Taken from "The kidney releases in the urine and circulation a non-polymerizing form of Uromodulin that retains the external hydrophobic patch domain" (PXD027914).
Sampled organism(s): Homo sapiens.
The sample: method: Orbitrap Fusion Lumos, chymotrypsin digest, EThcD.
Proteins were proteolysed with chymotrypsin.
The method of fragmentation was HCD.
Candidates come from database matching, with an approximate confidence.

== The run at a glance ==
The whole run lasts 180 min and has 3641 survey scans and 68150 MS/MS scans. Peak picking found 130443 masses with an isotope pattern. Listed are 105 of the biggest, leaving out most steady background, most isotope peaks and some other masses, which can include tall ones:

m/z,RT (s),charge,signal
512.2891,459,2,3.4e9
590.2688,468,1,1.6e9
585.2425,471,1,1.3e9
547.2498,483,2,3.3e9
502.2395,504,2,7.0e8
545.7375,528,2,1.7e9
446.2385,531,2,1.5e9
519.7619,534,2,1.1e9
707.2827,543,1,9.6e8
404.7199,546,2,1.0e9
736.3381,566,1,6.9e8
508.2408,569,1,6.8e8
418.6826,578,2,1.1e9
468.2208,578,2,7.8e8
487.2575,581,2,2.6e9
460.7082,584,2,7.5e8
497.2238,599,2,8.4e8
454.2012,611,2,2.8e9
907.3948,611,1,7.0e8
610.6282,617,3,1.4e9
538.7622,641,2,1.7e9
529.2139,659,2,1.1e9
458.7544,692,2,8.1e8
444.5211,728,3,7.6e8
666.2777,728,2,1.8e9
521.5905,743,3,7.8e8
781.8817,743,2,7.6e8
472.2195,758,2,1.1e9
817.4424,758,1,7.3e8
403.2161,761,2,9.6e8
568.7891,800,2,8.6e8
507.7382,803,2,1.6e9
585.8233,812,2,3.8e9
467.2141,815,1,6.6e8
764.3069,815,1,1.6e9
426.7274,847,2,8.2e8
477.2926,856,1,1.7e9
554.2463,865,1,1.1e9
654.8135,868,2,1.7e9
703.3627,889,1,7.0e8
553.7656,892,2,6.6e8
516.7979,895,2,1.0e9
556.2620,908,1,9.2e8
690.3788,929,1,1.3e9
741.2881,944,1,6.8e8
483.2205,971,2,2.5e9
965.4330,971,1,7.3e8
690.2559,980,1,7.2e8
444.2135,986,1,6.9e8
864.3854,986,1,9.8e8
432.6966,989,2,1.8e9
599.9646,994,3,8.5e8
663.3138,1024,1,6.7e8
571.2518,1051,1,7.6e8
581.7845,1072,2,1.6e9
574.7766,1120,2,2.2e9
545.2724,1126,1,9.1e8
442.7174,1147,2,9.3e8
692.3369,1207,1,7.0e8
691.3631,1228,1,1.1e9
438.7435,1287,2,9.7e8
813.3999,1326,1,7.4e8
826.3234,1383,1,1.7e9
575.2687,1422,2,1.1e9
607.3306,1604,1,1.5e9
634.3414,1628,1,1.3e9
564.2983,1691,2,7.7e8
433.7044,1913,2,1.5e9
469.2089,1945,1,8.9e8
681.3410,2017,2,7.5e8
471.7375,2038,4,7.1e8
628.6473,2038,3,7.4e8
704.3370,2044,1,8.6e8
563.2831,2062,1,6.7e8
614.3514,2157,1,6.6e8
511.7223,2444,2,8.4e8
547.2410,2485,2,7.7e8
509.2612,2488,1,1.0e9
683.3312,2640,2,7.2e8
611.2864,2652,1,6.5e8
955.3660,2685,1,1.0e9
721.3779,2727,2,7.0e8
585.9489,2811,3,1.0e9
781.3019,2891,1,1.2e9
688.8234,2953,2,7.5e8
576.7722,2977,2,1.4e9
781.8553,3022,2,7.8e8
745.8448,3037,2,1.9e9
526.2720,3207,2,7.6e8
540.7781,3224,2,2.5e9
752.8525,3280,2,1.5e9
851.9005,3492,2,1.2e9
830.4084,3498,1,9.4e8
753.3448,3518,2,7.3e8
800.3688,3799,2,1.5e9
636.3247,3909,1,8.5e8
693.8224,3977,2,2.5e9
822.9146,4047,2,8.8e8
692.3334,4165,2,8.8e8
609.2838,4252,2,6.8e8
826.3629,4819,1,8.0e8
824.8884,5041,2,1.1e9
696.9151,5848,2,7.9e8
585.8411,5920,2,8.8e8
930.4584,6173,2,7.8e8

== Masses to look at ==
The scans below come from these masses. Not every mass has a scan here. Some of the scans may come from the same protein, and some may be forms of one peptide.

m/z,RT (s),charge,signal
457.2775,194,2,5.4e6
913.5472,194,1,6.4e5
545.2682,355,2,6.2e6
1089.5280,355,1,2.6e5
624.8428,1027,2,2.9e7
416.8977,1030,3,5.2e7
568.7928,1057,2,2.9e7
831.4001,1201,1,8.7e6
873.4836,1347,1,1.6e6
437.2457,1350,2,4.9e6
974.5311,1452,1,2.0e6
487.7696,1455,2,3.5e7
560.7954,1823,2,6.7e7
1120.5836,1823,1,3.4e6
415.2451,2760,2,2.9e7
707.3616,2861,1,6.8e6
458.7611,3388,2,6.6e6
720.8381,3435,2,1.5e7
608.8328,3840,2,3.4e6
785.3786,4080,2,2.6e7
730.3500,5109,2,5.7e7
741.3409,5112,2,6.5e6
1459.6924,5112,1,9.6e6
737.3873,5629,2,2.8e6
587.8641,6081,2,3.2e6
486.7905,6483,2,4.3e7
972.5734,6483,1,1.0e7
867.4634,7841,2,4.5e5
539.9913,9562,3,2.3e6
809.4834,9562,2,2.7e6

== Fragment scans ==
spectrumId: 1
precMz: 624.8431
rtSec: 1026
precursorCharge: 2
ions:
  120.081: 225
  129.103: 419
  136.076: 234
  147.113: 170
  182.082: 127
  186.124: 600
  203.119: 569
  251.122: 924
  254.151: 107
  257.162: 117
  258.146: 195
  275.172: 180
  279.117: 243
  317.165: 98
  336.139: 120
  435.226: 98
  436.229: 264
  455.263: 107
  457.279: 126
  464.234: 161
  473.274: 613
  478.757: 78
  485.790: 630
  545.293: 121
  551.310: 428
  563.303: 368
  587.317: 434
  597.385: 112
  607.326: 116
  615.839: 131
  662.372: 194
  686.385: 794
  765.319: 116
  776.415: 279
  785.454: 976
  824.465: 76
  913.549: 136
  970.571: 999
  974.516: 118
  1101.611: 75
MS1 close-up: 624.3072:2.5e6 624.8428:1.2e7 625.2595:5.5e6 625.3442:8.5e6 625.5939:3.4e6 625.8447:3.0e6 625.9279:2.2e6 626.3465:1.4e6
Candidate: FMGKVVNPTQK - firm, 99%
Protein: Alpha-1-antitrypsin (SERPINA1, P01009)
Peaks accounted for:
m/z 120.081: imm F
m/z 129.103: y1-H2O
m/z 147.113: y1
m/z 186.124: int. GK
m/z 251.122: a2
m/z 257.162: y2-H2O
m/z 258.146: y2-NH3
m/z 275.172: y2
m/z 279.117: b2
m/z 317.165: int. MGK
m/z 336.139: b3
m/z 455.263: y4-H2O
m/z 457.279: y8²⁺
m/z 464.234: b4
m/z 473.274: y4
m/z 478.757: b9-H2O²⁺
m/z 485.790: y9²⁺
m/z 545.293: b5-H2O
m/z 551.310: y10²⁺
m/z 563.303: b5
m/z 587.317: y5
m/z 615.839: prec-H2O²⁺
m/z 662.372: b6
m/z 686.385: y6
m/z 776.415: b7
m/z 785.454: y7
m/z 913.549: y8
m/z 970.571: y9
m/z 974.516: b9
m/z 1101.611: y10

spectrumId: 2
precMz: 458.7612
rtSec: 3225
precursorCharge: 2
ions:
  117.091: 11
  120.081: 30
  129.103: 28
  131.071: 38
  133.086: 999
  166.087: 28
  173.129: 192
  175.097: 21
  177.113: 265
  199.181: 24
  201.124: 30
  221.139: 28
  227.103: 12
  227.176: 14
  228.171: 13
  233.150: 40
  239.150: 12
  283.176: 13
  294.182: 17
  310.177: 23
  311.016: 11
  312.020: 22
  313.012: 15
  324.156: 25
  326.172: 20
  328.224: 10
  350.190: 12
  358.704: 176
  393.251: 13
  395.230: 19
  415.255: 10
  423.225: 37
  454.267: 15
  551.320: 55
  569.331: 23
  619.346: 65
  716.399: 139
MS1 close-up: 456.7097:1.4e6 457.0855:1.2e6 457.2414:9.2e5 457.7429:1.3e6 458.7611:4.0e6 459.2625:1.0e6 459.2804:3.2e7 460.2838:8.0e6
Candidate: SIPPEVKF - firm, 99%
Protein: Alpha-1-antitrypsin (SERPINA1, P01009)
Peaks accounted for:
m/z 120.081: imm F
m/z 166.087: y1
m/z 173.129: a2
m/z 201.124: b2
m/z 294.182: y2
m/z 310.177: y5²⁺
m/z 324.156: int. PPE
m/z 326.172: int. PEV
m/z 350.190: y6-NH3²⁺
m/z 358.704: y6²⁺
m/z 393.251: y3
m/z 395.230: b4
m/z 423.225: int. PPEV
m/z 454.267: int. PEVK
m/z 551.320: int. PPEVK
m/z 619.346: y5
m/z 716.399: y6

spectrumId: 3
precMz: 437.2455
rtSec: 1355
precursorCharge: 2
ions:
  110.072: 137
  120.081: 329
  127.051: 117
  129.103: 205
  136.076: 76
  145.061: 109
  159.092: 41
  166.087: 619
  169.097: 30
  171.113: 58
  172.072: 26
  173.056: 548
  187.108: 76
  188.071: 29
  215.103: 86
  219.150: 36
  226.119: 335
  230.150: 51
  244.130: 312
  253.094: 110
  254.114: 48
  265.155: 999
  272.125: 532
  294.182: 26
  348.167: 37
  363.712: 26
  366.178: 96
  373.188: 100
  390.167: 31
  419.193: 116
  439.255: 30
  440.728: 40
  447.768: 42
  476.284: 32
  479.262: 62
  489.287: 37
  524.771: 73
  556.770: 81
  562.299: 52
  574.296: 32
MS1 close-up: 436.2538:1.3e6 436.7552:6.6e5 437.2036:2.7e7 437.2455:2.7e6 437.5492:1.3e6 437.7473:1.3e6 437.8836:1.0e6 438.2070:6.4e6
Candidate: HDIITKF - firm, 99%
Protein: Alpha-1-antitrypsin (SERPINA1, P01009)
Peaks accounted for:
m/z 110.072: imm H
m/z 120.081: imm F
m/z 166.087: y1
m/z 253.094: b2
m/z 294.182: y2
m/z 348.167: b3-H2O
m/z 366.178: b3
m/z 479.262: b4
m/z 562.299: b5-H2O

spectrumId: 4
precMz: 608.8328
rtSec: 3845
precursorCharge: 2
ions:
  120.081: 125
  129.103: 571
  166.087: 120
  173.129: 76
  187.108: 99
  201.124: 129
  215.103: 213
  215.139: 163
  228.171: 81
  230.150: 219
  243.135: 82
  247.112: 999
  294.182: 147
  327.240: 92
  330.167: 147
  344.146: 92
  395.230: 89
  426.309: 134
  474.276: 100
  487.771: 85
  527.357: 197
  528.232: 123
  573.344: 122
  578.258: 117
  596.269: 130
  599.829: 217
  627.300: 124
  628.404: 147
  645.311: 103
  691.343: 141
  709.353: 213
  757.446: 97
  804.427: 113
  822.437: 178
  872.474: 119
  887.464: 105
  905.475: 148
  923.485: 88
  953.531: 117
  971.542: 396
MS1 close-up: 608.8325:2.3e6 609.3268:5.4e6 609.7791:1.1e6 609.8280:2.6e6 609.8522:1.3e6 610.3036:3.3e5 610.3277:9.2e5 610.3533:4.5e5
Against scan 3, this peptide measures about 343.17 Da heavier. The peaks in common include scan 3's y1 and y2. Moved by the same mass: that scan's b2 to 596.269 (b5 here), b3 to 709.353 (b6 here), b4 to 822.437 (b7 here).
Candidate: ELTHDIITKF - firm, 99%
Protein: Alpha-1-antitrypsin (SERPINA1, P01009)
Peaks accounted for:
m/z 120.081: imm F
m/z 166.087: y1
m/z 215.139: a2
m/z 243.135: b2
m/z 294.182: y2
m/z 395.230: y3
m/z 487.771: y8²⁺
m/z 578.258: b5-H2O
m/z 596.269: b5
m/z 599.829: prec-H2O²⁺
m/z 691.343: b6-H2O
m/z 709.353: b6
m/z 804.427: b7-H2O
m/z 822.437: b7
m/z 905.475: b8-H2O
m/z 923.485: b8

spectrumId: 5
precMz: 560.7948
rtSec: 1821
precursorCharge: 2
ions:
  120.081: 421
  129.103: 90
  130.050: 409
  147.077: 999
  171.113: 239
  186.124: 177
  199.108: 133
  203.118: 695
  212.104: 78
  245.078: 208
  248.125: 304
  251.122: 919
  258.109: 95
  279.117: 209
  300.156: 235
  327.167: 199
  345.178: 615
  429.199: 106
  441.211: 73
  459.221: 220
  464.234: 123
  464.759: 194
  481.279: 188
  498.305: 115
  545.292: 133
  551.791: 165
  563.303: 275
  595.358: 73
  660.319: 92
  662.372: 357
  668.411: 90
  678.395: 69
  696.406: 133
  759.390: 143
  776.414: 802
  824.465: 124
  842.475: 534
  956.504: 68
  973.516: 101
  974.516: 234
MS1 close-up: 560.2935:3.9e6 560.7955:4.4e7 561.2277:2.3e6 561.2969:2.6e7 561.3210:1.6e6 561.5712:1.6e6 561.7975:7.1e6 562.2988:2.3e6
Compared with scan 1, the neutral mass is about 128.10 Da lighter. Shared peaks include scan 1's b2, b4, b5, b6, b7 and b9. Moved by the same mass: scan 1's y2 to 147.077 (y1 here), y4 to 345.178 (y3 here), y5 to 459.221 (y4 here), y9 to 842.475 (y8 here), y10 to 973.516 (y9 here).
Candidate: FMGKVVNPTQ - firm, 99%
Protein: Alpha-1-antitrypsin (SERPINA1, P01009)
Peaks accounted for:
m/z 120.081: imm F
m/z 130.050: y1-NH3
m/z 147.077: y1
m/z 171.113: int. PT-CO
m/z 186.124: int. GK
m/z 199.108: int. PT
m/z 212.104: int. NP
m/z 248.125: y2
m/z 251.122: a2
m/z 279.117: b2
m/z 327.167: y3-H2O
m/z 345.178: y3
m/z 441.211: y4-H2O
m/z 459.221: y4
m/z 464.234: b4
m/z 545.292: b5-H2O
m/z 551.791: prec-H2O²⁺
m/z 563.303: b5
m/z 662.372: b6
m/z 759.390: b7-NH3
m/z 776.414: b7
m/z 824.465: y8-H2O
m/z 842.475: y8
m/z 956.504: b9-H2O
m/z 973.516: y9
m/z 974.516: b9

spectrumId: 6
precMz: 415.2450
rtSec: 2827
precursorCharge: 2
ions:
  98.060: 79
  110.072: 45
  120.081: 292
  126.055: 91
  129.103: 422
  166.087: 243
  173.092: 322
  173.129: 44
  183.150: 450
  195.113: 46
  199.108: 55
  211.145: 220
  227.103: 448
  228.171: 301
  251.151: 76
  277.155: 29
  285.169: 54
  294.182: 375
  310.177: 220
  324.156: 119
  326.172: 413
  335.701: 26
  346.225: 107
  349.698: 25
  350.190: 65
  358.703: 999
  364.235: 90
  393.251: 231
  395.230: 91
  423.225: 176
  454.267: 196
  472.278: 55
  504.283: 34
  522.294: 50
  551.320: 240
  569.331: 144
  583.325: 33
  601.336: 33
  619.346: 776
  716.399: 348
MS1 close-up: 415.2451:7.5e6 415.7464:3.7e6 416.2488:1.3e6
Compared with scan 2, the neutral mass is about 87.03 Da lighter. Shared peaks include that scan's y1, y2, y3, y5, y5²⁺, y6 and y6²⁺.
Candidate: IPPEVKF - firm, 99%
Protein: Alpha-1-antitrypsin (SERPINA1, P01009)
Peaks accounted for:
m/z 120.081: imm F
m/z 166.087: y1
m/z 183.150: a2
m/z 195.113: int. PP
m/z 199.108: int. PE-CO
m/z 211.145: b2
m/z 227.103: int. PE
m/z 228.171: int. VK
m/z 277.155: y2-NH3
m/z 294.182: y2
m/z 310.177: y5²⁺
m/z 324.156: int. PPE
m/z 326.172: int. PEV
m/z 349.698: y6-H2O²⁺
m/z 350.190: y6-NH3²⁺
m/z 358.703: y6²⁺
m/z 393.251: y3
m/z 423.225: int. PPEV
m/z 454.267: int. PEVK
m/z 504.283: y4-H2O
m/z 522.294: y4
m/z 551.320: int. PPEVK
m/z 601.336: y5-H2O
m/z 619.346: y5
m/z 716.399: y6

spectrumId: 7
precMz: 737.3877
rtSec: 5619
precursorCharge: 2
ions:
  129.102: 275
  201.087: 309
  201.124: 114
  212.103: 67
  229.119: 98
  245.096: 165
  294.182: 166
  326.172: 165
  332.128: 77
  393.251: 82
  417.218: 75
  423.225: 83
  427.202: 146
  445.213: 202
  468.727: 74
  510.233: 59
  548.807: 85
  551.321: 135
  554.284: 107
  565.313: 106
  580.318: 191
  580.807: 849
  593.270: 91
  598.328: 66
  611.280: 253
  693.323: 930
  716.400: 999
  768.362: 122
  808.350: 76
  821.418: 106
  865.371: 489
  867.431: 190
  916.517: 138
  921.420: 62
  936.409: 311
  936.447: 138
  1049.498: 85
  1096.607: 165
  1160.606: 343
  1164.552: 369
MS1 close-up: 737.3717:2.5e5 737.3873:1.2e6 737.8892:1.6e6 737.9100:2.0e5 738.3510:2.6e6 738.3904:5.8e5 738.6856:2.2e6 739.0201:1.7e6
Compared with scan 2, this peptide measures about 557.25 Da heavier. Recurring here: that scan's y2, y3 and y6.
Candidate: EAIPM[Oxidation]SIPPEVKF - firm, 99%
Protein: Alpha-1-antitrypsin (SERPINA1, P01009)
Peaks accounted for:
m/z 201.087: b2
m/z 294.182: y2
m/z 326.172: int. PEV
m/z 332.128: int. PM[Oxidation]S
m/z 393.251: y3
m/z 423.225: int. PPEV
m/z 445.213: int. IPM[Oxidation]S
m/z 548.807: y10-CH4SO²⁺
m/z 551.321: int. PPEVK
m/z 580.807: y10²⁺
m/z 716.400: y6
m/z 916.517: y8
m/z 1096.607: y10-CH4SO
m/z 1160.606: y10

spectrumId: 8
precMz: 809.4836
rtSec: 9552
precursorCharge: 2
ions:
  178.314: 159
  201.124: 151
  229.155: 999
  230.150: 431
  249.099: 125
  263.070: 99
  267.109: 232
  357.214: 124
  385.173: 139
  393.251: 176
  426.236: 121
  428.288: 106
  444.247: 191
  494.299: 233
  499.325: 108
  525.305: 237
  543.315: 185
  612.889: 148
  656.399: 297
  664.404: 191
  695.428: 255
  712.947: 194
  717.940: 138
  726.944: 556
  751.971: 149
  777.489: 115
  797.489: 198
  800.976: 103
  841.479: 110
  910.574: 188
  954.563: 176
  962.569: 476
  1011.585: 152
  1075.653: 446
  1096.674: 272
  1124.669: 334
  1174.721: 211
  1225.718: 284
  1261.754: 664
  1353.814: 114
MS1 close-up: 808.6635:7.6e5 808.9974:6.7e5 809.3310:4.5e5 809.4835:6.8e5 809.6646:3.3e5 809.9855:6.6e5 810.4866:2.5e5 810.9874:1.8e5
Candidate: DLKSVLGQLGITKVF - firm, 99%
Protein: Alpha-1-antitrypsin (SERPINA1, P01009)
Peaks accounted for:
m/z 201.124: a2
m/z 230.150: int. TK
m/z 357.214: b3
m/z 393.251: y3
m/z 426.236: b4-H2O
m/z 428.288: int. LKSV
m/z 444.247: b4
m/z 494.299: y4
m/z 525.305: b5-H2O
m/z 543.315: b5
m/z 656.399: b6
m/z 664.404: y6
m/z 695.428: y13²⁺
m/z 717.940: b14-H2O²⁺
m/z 726.944: b14²⁺
m/z 751.971: y14²⁺
m/z 777.489: y7
m/z 800.976: prec-NH3²⁺
m/z 841.479: b8
m/z 954.563: b9
m/z 962.569: y9
m/z 1011.585: b10
m/z 1075.653: y10
m/z 1096.674: a11
m/z 1124.669: b11
m/z 1174.721: y11
m/z 1225.718: b12
m/z 1261.754: y12
m/z 1353.814: b13

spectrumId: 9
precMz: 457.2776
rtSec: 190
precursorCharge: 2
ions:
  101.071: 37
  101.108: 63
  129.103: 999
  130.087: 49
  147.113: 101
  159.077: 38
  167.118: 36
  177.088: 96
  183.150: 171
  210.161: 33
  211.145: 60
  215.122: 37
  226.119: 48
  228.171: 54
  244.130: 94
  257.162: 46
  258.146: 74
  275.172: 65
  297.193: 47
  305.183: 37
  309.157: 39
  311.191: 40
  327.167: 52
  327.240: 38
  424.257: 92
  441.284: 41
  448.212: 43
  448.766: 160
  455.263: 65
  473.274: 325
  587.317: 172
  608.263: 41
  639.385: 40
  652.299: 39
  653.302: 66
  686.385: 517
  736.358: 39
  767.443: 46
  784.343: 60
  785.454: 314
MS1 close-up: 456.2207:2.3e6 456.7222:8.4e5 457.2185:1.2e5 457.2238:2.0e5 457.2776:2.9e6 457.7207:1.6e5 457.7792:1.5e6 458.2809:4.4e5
Compared with scan 1, the neutral mass is about 335.13 Da lighter. The peaks in common include scan 1's y1, y2, y4, y5, y6 and y7. Moved by the same mass: scan 1's b5 to 228.171 (b2 here), b6 to 327.240 (b3 here), b7 to 441.284 (b4 here), b9 to 639.385 (b6 here).
Candidate: KVVNPTQK - firm, 99%
Protein: Alpha-1-antitrypsin (SERPINA1, P01009) (or a close relative)
Peaks accounted for:
m/z 101.071: imm Q
m/z 101.108: a1
m/z 129.103: y1-H2O
m/z 130.087: y1-NH3
m/z 147.113: y1
m/z 210.161: b2-H2O
m/z 211.145: b2-NH3
m/z 228.171: b2
m/z 257.162: y2-H2O
m/z 258.146: y2-NH3
m/z 275.172: y2
m/z 309.157: int. PTQ-H2O
m/z 311.191: b6-H2O²⁺
m/z 327.167: int. PTQ
m/z 327.240: b3
m/z 424.257: b4-NH3
m/z 441.284: b4
m/z 448.766: prec-NH3²⁺
m/z 455.263: y4-H2O
m/z 473.274: y4
m/z 587.317: y5
m/z 639.385: b6
m/z 686.385: y6
m/z 767.443: b7
m/z 785.454: y7

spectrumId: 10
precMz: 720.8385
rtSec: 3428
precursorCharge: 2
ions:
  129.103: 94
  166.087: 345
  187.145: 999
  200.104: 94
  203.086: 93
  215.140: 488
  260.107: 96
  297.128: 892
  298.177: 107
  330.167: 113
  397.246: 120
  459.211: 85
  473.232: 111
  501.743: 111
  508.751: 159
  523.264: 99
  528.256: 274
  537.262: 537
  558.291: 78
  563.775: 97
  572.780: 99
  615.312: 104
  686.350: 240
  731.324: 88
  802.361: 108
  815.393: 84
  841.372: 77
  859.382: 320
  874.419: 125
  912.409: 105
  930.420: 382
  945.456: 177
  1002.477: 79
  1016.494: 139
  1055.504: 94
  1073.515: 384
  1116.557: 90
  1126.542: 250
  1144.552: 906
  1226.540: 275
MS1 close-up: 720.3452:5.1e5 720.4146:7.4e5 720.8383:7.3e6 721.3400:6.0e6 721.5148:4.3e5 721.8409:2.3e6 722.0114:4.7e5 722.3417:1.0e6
Candidate: TIDEKGTEAAGAMF - firm, 99%
Protein: Alpha-1-antitrypsin (SERPINA1, P01009)
Peaks accounted for:
m/z 166.087: y1
m/z 187.145: a2
m/z 200.104: int. AAG
m/z 203.086: int. AM
m/z 215.140: b2
m/z 260.107: int. GAM
m/z 297.128: y2
m/z 330.167: b3
m/z 459.211: b4
m/z 473.232: b9²⁺
m/z 508.751: b10²⁺
m/z 528.256: b11-H2O²⁺
m/z 537.262: b11²⁺
m/z 563.775: b12-H2O²⁺
m/z 572.780: b12²⁺
m/z 874.419: b8
m/z 945.456: b9
m/z 1016.494: b10
m/z 1055.504: b11-H2O
m/z 1073.515: b11
m/z 1116.557: a12
m/z 1126.542: b12-H2O
m/z 1144.552: b12
m/z 1226.540: y12

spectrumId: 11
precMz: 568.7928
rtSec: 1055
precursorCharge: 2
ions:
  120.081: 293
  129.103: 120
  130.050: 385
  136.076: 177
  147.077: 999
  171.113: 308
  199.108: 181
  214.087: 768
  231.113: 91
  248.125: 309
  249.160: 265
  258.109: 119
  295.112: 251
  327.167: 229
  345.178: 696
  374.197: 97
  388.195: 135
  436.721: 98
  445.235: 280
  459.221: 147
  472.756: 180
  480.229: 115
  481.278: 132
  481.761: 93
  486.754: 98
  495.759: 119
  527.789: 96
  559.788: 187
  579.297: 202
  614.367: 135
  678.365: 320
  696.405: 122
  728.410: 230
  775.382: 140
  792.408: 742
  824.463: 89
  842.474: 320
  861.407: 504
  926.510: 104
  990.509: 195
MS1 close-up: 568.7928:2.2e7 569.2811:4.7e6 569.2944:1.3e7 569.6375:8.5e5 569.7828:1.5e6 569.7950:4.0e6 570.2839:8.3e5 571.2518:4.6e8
Compared with scan 5, this peptide measures about 16.00 Da heavier. Recurring here: scan 5's y1, y2, y3, y4 and y8. Moved by the same mass: scan 5's b2 to 295.112, b4 to 480.229, b5 to 579.297, b6 to 678.365, b7 to 792.408.
Candidate: FM[Oxidation]GKVVNPTQ - firm, 99%
Protein: Alpha-1-antitrypsin (SERPINA1, P01009)
Peaks accounted for:
m/z 120.081: imm F
m/z 130.050: y1-NH3
m/z 147.077: y1
m/z 171.113: int. PT-CO
m/z 199.108: int. PT
m/z 231.113: b2-CH4SO
m/z 248.125: y2
m/z 295.112: b2
m/z 327.167: y3-H2O
m/z 345.178: y3
m/z 388.195: b7-NH3²⁺
m/z 436.721: b8-NH3²⁺
m/z 445.235: b8²⁺
m/z 459.221: y4
m/z 480.229: b4
m/z 486.754: b9-H2O²⁺
m/z 495.759: b9²⁺
m/z 559.788: prec-H2O²⁺
m/z 579.297: b5
m/z 614.367: b6-CH4SO
m/z 678.365: b6
m/z 728.410: b7-CH4SO
m/z 775.382: b7-NH3
m/z 792.408: b7
m/z 824.463: y8-H2O
m/z 842.474: y8
m/z 926.510: b9-CH4SO
m/z 990.509: b9

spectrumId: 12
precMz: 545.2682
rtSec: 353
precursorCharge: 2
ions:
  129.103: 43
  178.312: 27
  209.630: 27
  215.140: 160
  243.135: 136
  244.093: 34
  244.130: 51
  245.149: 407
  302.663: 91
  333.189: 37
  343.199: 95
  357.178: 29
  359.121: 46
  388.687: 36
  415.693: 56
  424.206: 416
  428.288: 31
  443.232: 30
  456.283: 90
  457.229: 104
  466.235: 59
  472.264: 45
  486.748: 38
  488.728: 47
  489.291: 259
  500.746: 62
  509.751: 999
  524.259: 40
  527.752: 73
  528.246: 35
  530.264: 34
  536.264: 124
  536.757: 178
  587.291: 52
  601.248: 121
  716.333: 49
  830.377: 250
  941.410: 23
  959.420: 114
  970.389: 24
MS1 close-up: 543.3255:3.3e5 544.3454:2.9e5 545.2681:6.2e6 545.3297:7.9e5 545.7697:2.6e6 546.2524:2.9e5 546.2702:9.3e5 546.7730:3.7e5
Candidate: LENEDRRSA - firm, 99%
Protein: Alpha-1-antitrypsin (SERPINA1, P01009)
Peaks accounted for:
m/z 215.140: a2
m/z 243.135: b2
m/z 244.093: int. EN
m/z 245.149: y4²⁺
m/z 302.663: y5²⁺
m/z 333.189: y3
m/z 357.178: b3
m/z 359.121: int. NED
m/z 415.693: y7-NH3²⁺
m/z 424.206: y7²⁺
m/z 457.229: b7²⁺
m/z 472.264: y4-NH3
m/z 488.728: y8²⁺
m/z 489.291: y4
m/z 500.746: b8²⁺
m/z 536.264: prec-H2O²⁺
m/z 536.757: prec-NH3²⁺
m/z 587.291: y5-NH3
m/z 601.248: b5
m/z 716.333: y6-NH3
m/z 830.377: y7-NH3
m/z 959.420: y8-NH3

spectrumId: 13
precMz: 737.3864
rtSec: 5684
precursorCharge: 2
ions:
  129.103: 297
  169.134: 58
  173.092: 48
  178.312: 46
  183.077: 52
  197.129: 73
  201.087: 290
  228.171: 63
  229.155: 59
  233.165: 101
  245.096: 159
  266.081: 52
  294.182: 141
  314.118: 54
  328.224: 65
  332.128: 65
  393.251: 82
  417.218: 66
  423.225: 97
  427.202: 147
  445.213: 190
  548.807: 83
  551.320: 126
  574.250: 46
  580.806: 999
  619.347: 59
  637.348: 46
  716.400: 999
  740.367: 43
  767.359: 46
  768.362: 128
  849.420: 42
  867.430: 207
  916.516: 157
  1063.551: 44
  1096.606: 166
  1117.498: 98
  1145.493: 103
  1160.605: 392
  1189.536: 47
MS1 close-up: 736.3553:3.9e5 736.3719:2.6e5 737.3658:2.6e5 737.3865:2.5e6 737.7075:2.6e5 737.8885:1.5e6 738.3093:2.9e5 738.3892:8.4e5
The same precursor as scan 7. Recurring here: scan 7's b2, y2, y3, y6, y8, y10 and y10²⁺.
Candidate: EAIPM[Oxidation]SIPPEVKF - firm, 99%
Protein: Alpha-1-antitrypsin (SERPINA1, P01009)
Peaks accounted for:
m/z 173.092: a2
m/z 183.077: b2-H2O
m/z 201.087: b2
m/z 228.171: int. VK
m/z 245.096: int. PM[Oxidation]
m/z 294.182: y2
m/z 314.118: int. PM[Oxidation]S-H2O
m/z 332.128: int. PM[Oxidation]S
m/z 393.251: y3
m/z 423.225: int. PPEV
m/z 445.213: int. IPM[Oxidation]S
m/z 548.807: y10-CH4SO²⁺
m/z 551.320: int. PPEVK
m/z 580.806: y10²⁺
m/z 619.347: y5
m/z 637.348: y11²⁺
m/z 716.400: y6
m/z 740.367: b7-H2O
m/z 916.516: y8
m/z 1063.551: y9
m/z 1096.606: y10-CH4SO
m/z 1160.605: y10

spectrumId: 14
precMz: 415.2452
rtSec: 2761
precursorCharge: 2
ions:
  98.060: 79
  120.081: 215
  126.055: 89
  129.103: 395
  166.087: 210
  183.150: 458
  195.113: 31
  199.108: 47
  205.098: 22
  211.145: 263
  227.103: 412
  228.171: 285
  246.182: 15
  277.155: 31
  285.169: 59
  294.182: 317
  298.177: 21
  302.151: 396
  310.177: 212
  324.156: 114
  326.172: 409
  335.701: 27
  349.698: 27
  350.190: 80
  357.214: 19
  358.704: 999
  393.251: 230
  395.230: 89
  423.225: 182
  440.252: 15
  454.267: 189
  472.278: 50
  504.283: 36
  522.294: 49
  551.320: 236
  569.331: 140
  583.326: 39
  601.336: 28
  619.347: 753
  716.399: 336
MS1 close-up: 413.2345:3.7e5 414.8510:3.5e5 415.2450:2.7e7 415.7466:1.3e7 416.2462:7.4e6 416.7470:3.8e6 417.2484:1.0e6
Same precursor as scan 6. Shared peaks include that scan's y1, y2, y3, y4, y5, y5²⁺, y6 and y6²⁺.
Candidate: IPPEVKF - firm, 99%
Protein: Alpha-1-antitrypsin (SERPINA1, P01009)
Peaks accounted for:
m/z 120.081: imm F
m/z 166.087: y1
m/z 183.150: a2
m/z 195.113: int. PP
m/z 199.108: int. PE-CO
m/z 211.145: b2
m/z 227.103: int. PE
m/z 228.171: int. VK
m/z 277.155: y2-NH3
m/z 294.182: y2
m/z 310.177: y5²⁺
m/z 324.156: int. PPE
m/z 326.172: int. PEV
m/z 349.698: y6-H2O²⁺
m/z 350.190: y6-NH3²⁺
m/z 357.214: int. EVK
m/z 358.704: y6²⁺
m/z 393.251: y3
m/z 423.225: int. PPEV
m/z 454.267: int. PEVK
m/z 504.283: y4-H2O
m/z 522.294: y4
m/z 551.320: int. PPEVK
m/z 601.336: y5-H2O
m/z 619.347: y5
m/z 716.399: y6

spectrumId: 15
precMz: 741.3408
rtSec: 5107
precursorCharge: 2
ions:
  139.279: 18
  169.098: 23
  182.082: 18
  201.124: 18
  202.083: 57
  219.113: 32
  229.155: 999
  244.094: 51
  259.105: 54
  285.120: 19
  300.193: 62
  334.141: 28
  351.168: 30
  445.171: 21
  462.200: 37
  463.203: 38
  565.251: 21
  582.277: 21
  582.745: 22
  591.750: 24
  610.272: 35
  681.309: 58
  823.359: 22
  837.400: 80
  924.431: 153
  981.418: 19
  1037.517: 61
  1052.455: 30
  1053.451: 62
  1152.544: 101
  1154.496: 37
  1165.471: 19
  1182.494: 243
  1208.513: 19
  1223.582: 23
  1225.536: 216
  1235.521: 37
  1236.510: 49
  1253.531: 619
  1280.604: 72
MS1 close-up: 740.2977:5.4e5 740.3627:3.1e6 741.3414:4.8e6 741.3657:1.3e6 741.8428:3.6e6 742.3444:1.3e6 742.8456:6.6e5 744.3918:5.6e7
Candidate: SNGADLSGVTEEAPL plus a sodium ion in place of a proton (+21.982 Da), site not determined - good, 90%
Protein: Alpha-1-antitrypsin (SERPINA1, P01009)
Peaks accounted for:
m/z 169.098: int. AP
m/z 201.124: int. LS
m/z 202.083: b2
m/z 229.155: y2
m/z 244.094: int. GAD
m/z 259.105: b3
m/z 300.193: y3
m/z 445.171: b5
m/z 681.309: y6
m/z 837.400: y8
m/z 924.431: y9
m/z 1037.517: y10
m/z 1152.544: y11
m/z 1154.496: a12
m/z 1165.471: b12-NH3
m/z 1182.494: b12
m/z 1223.582: y12
m/z 1225.536: a13
m/z 1235.521: b13-H2O
m/z 1236.510: b13-NH3
m/z 1253.531: b13
m/z 1280.604: y13

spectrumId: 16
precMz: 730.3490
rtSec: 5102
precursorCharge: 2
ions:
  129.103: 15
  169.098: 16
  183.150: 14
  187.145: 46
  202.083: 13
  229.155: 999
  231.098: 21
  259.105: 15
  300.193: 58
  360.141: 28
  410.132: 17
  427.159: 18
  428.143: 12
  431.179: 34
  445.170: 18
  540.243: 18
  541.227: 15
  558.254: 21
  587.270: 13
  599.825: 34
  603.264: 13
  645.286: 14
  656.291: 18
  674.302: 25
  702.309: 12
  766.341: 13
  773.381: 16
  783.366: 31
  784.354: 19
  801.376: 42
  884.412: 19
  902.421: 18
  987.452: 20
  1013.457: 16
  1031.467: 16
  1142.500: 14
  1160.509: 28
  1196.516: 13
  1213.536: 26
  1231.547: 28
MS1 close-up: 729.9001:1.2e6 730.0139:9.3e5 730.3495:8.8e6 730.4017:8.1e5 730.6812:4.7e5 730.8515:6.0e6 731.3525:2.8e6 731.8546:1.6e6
Relative to scan 15, this peptide measures about 21.98 Da lighter. Shared peaks include that scan's b2, b3, b5, y2 and y3. Moved by the same mass: scan 15's b12 to 1160.509, b13 to 1231.547.
Candidate: SNGADLSGVTEEAPL - firm, 99%
Protein: Alpha-1-antitrypsin (SERPINA1, P01009)
Peaks accounted for:
m/z 169.098: int. AP
m/z 202.083: b2
m/z 229.155: y2
m/z 231.098: int. TE
m/z 259.105: b3
m/z 300.193: y3
m/z 360.141: int. TEE
m/z 427.159: b5-H2O
m/z 428.143: b5-NH3
m/z 431.179: int. TEEA
m/z 445.170: b5
m/z 540.243: b6-H2O
m/z 541.227: b6-NH3
m/z 558.254: b6
m/z 645.286: b7
m/z 702.309: b8
m/z 773.381: a9
m/z 783.366: b9-H2O
m/z 784.354: b9-NH3
m/z 801.376: b9
m/z 884.412: b10-H2O
m/z 902.421: b10
m/z 1013.457: b11-H2O
m/z 1031.467: b11
m/z 1142.500: b12-H2O
m/z 1160.509: b12
m/z 1213.536: b13-H2O
m/z 1231.547: b13

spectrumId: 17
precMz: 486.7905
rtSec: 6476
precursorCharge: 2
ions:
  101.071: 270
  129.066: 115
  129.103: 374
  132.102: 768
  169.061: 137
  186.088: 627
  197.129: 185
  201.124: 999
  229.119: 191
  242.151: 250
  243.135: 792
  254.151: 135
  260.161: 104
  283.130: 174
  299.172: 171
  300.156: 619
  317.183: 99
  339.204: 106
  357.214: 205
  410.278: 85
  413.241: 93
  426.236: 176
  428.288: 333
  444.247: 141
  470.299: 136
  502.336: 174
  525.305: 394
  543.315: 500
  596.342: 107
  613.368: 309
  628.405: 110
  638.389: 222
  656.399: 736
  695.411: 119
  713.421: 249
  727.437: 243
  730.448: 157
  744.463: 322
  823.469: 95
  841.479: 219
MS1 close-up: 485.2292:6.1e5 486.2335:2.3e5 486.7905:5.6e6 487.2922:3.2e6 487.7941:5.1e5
Relative to scan 8, the neutral mass is about 645.39 Da lighter. The peaks in common include scan 8's b3, b4, b5, b6 and b8. Moved by the same mass: that scan's y7 to 132.102 (y1 here), y9 to 317.183 (y3 here).
Candidate: DLKSVLGQL - firm, 99%
Protein: Alpha-1-antitrypsin (SERPINA1, P01009)
Peaks accounted for:
m/z 101.071: imm Q
m/z 132.102: y1
m/z 186.088: int. GQ
m/z 201.124: a2
m/z 229.119: b2
m/z 242.151: y2-H2O
m/z 243.135: y2-NH3
m/z 260.161: y2
m/z 299.172: y3-H2O
m/z 300.156: y3-NH3
m/z 317.183: y3
m/z 339.204: b3-H2O
m/z 357.214: b3
m/z 413.241: y4-NH3
m/z 426.236: b4-H2O
m/z 428.288: int. LKSV
m/z 444.247: b4
m/z 525.305: b5-H2O
m/z 543.315: b5
m/z 628.405: a6
m/z 638.389: b6-H2O
m/z 656.399: b6
m/z 695.411: b7-H2O
m/z 713.421: b7
m/z 727.437: y7-NH3
m/z 744.463: y7
m/z 823.469: b8-H2O
m/z 841.479: b8

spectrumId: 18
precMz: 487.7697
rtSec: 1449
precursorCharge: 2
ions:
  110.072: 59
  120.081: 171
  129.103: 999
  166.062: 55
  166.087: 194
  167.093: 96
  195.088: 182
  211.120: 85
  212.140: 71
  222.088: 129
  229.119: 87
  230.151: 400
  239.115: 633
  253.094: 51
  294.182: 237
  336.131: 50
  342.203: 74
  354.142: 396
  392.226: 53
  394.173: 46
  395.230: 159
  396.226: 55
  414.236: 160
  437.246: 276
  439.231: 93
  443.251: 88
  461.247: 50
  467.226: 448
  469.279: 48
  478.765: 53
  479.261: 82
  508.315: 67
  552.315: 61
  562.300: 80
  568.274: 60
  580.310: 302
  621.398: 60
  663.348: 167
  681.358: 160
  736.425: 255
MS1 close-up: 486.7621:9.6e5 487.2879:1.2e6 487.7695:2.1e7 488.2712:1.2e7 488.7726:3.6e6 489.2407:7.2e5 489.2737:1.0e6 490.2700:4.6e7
Against scan 3, the neutral mass is about 101.05 Da heavier. Recurring here: that scan's y1 and y2. Shifted by that mass: that scan's b2 to 354.142 (b3 here), b3 to 467.226 (b4 here), b4 to 580.310 (b5 here).
Candidate: THDIITKF - firm, 99%
Protein: Alpha-1-antitrypsin (SERPINA1, P01009)
Peaks accounted for:
m/z 110.072: imm H
m/z 120.081: imm F
m/z 166.087: y1
m/z 211.120: a2
m/z 212.140: int. TK-H2O
m/z 229.119: int. DI
m/z 230.151: int. TK
m/z 239.115: b2
m/z 253.094: int. HD
m/z 294.182: y2
m/z 336.131: b3-H2O
m/z 342.203: int. DII
m/z 354.142: b3
m/z 395.230: y3
m/z 396.226: b7-H2O²⁺
m/z 437.246: y7²⁺
m/z 439.231: a4
m/z 443.251: int. DIIT
m/z 467.226: b4
m/z 478.765: prec-H2O²⁺
m/z 479.261: prec-NH3²⁺
m/z 508.315: y4
m/z 552.315: a5
m/z 562.300: b5-H2O
m/z 580.310: b5
m/z 621.398: y5
m/z 663.348: b6-H2O
m/z 681.358: b6
m/z 736.425: y6

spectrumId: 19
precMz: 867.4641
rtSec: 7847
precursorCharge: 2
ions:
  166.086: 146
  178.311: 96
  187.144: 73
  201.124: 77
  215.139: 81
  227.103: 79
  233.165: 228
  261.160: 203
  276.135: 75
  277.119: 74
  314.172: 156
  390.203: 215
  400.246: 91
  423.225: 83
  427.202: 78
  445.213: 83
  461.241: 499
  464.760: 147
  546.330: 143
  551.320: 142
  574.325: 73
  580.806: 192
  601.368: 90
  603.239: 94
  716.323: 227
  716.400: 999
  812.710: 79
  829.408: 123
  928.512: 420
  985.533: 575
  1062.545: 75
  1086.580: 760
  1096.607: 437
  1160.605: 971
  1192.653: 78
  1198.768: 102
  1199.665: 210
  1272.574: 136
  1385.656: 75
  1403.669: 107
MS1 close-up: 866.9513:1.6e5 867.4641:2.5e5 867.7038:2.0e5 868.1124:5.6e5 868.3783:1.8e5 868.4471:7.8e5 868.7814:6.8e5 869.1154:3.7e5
Relative to scan 7, the neutral mass is about 260.15 Da heavier. The peaks in common include scan 7's y6, y10 and y10²⁺. Shifted by that mass: that scan's b2 to 461.241 (b4 here).
Candidate: FLEAIPM[Oxidation]SIPPEVKF - good, 90%
Protein: Alpha-1-antitrypsin (SERPINA1, P01009)
Peaks accounted for:
m/z 166.086: y1
m/z 201.124: int. SI
m/z 227.103: int. PE
m/z 233.165: a2
m/z 261.160: b2
m/z 314.172: int. LEA
m/z 390.203: b3
m/z 423.225: int. PPEV
m/z 445.213: int. IPM[Oxidation]S
m/z 461.241: b4
m/z 546.330: a5
m/z 551.320: int. PPEVK
m/z 574.325: b5
m/z 580.806: y10²⁺
m/z 716.400: y6
m/z 1096.607: y10-CH4SO
m/z 1160.605: y10

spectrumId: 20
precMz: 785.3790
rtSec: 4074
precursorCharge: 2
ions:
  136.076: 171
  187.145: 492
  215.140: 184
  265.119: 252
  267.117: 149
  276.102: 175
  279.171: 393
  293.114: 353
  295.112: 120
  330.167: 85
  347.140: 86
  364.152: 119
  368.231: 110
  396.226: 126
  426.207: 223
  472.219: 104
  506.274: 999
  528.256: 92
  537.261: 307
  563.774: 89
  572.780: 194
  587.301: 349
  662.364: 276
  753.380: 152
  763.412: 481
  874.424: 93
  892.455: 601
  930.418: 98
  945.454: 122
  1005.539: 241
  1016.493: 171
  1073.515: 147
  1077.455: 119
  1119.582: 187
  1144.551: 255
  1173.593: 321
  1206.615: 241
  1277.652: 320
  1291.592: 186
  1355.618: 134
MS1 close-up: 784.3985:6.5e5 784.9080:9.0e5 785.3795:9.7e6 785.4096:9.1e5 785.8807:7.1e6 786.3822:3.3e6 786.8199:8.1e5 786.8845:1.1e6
Relative to scan 10, the neutral mass is about 129.08 Da heavier. The peaks in common include that scan's b3, b8, b9, b10, b11, b11²⁺, b12 and b12²⁺. Moved by the same mass: that scan's y2 to 426.207 (y3 here), y12 to 1355.618 (y13 here).
Candidate: TIDEKGTEAAGAM[Oxidation]FL - firm, 99%
Protein: Alpha-1-antitrypsin (SERPINA1, P01009)
Peaks accounted for:
m/z 187.145: a2
m/z 215.140: b2
m/z 276.102: int. GAM[Oxidation]
m/z 279.171: y2
m/z 330.167: b3
m/z 347.140: int. AGAM[Oxidation]
m/z 426.207: y3
m/z 528.256: b11-H2O²⁺
m/z 537.261: b11²⁺
m/z 563.774: b12-H2O²⁺
m/z 572.780: b12²⁺
m/z 587.301: b5
m/z 753.380: prec-CH4SO²⁺
m/z 874.424: b8
m/z 945.454: b9
m/z 1016.493: b10
m/z 1073.515: b11
m/z 1144.551: b12
m/z 1291.592: b13
m/z 1355.618: y13

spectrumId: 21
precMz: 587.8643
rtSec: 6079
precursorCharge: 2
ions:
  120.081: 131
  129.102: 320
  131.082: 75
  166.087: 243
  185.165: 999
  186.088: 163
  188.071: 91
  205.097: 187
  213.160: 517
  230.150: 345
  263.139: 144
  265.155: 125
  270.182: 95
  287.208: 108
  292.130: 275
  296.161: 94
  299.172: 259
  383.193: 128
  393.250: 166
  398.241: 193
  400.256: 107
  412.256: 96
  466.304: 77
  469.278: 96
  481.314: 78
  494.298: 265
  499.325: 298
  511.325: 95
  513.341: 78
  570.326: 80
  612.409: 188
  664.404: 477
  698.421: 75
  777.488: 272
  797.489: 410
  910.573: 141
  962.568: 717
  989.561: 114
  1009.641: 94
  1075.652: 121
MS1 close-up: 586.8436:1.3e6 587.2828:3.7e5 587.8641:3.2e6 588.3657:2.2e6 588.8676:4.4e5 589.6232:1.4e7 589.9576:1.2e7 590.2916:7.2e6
Against scan 8, the neutral mass is about 443.24 Da lighter. Recurring here: that scan's y3, y4, y6, y7, y9 and y10. Moved by the same mass: scan 8's b6 to 213.160 (b2 here), b8 to 398.241 (b4 here), b9 to 511.325 (b5 here), b13 to 910.573 (b9 here).
Candidate: VLGQLGITKVF - firm, 99%
Protein: Alpha-1-antitrypsin (SERPINA1, P01009)
Peaks accounted for:
m/z 120.081: imm F
m/z 166.087: y1
m/z 185.165: a2
m/z 186.088: int. GQ
m/z 213.160: b2
m/z 230.150: int. TK
m/z 265.155: y2
m/z 270.182: b3
m/z 299.172: int. LGQ
m/z 393.250: y3
m/z 398.241: b4
m/z 400.256: int. GITK
m/z 412.256: int. LGQL
m/z 494.298: y4
m/z 511.325: b5
m/z 664.404: y6
m/z 777.488: y7
m/z 910.573: b9
m/z 962.568: y9
m/z 1009.641: b10
m/z 1075.652: y10

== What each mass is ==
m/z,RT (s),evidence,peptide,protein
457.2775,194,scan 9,KVVNPTQK,SERPINA1 (or a close relative)
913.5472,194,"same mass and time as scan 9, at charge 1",KVVNPTQK,SERPINA1 (or a close relative)
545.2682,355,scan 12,LENEDRRSA,SERPINA1
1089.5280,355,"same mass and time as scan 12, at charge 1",LENEDRRSA,SERPINA1
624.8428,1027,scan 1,FMGKVVNPTQK,SERPINA1
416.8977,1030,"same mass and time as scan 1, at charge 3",FMGKVVNPTQK,SERPINA1
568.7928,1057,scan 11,FM[Oxidation]GKVVNPTQ,SERPINA1
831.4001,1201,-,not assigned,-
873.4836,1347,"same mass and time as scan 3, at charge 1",HDIITKF,SERPINA1
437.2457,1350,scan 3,HDIITKF,SERPINA1
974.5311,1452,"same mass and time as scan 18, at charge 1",THDIITKF,SERPINA1
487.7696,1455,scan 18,THDIITKF,SERPINA1
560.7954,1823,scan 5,FMGKVVNPTQ,SERPINA1
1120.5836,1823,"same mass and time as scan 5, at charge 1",FMGKVVNPTQ,SERPINA1
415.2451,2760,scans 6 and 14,IPPEVKF,SERPINA1
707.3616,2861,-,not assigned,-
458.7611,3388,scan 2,SIPPEVKF,SERPINA1
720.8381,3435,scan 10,TIDEKGTEAAGAMF,SERPINA1
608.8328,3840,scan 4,ELTHDIITKF,SERPINA1
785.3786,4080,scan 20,TIDEKGTEAAGAM[Oxidation]FL,SERPINA1
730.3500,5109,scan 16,SNGADLSGVTEEAPL,SERPINA1
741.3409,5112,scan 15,"SNGADLSGVTEEAPL and a sodium ion in place of a proton (+21.982 Da), position not fixed by the fragments",SERPINA1
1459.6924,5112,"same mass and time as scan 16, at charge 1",SNGADLSGVTEEAPL,SERPINA1
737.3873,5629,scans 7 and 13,EAIPM[Oxidation]SIPPEVKF,SERPINA1
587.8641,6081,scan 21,VLGQLGITKVF,SERPINA1
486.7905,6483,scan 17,DLKSVLGQL,SERPINA1
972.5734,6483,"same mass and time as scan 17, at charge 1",DLKSVLGQL,SERPINA1
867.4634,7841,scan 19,FLEAIPM[Oxidation]SIPPEVKF,SERPINA1
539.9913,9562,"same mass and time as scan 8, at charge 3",DLKSVLGQLGITKVF,SERPINA1
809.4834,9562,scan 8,DLKSVLGQLGITKVF,SERPINA1

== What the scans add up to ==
- Scans 1, 2, 3, 4, 5, 6, 7, 8, 9, 10, 11, 12, 13, 14, 15, 16, 17, 18, 19, 20 and 21: 17 peptides of Alpha-1-antitrypsin (SERPINA1, P01009). These scans cover residues 290-308, 322-351, 363-390 and 408-418 of its 418 residues. 1 of the peptides could also come from a close relative.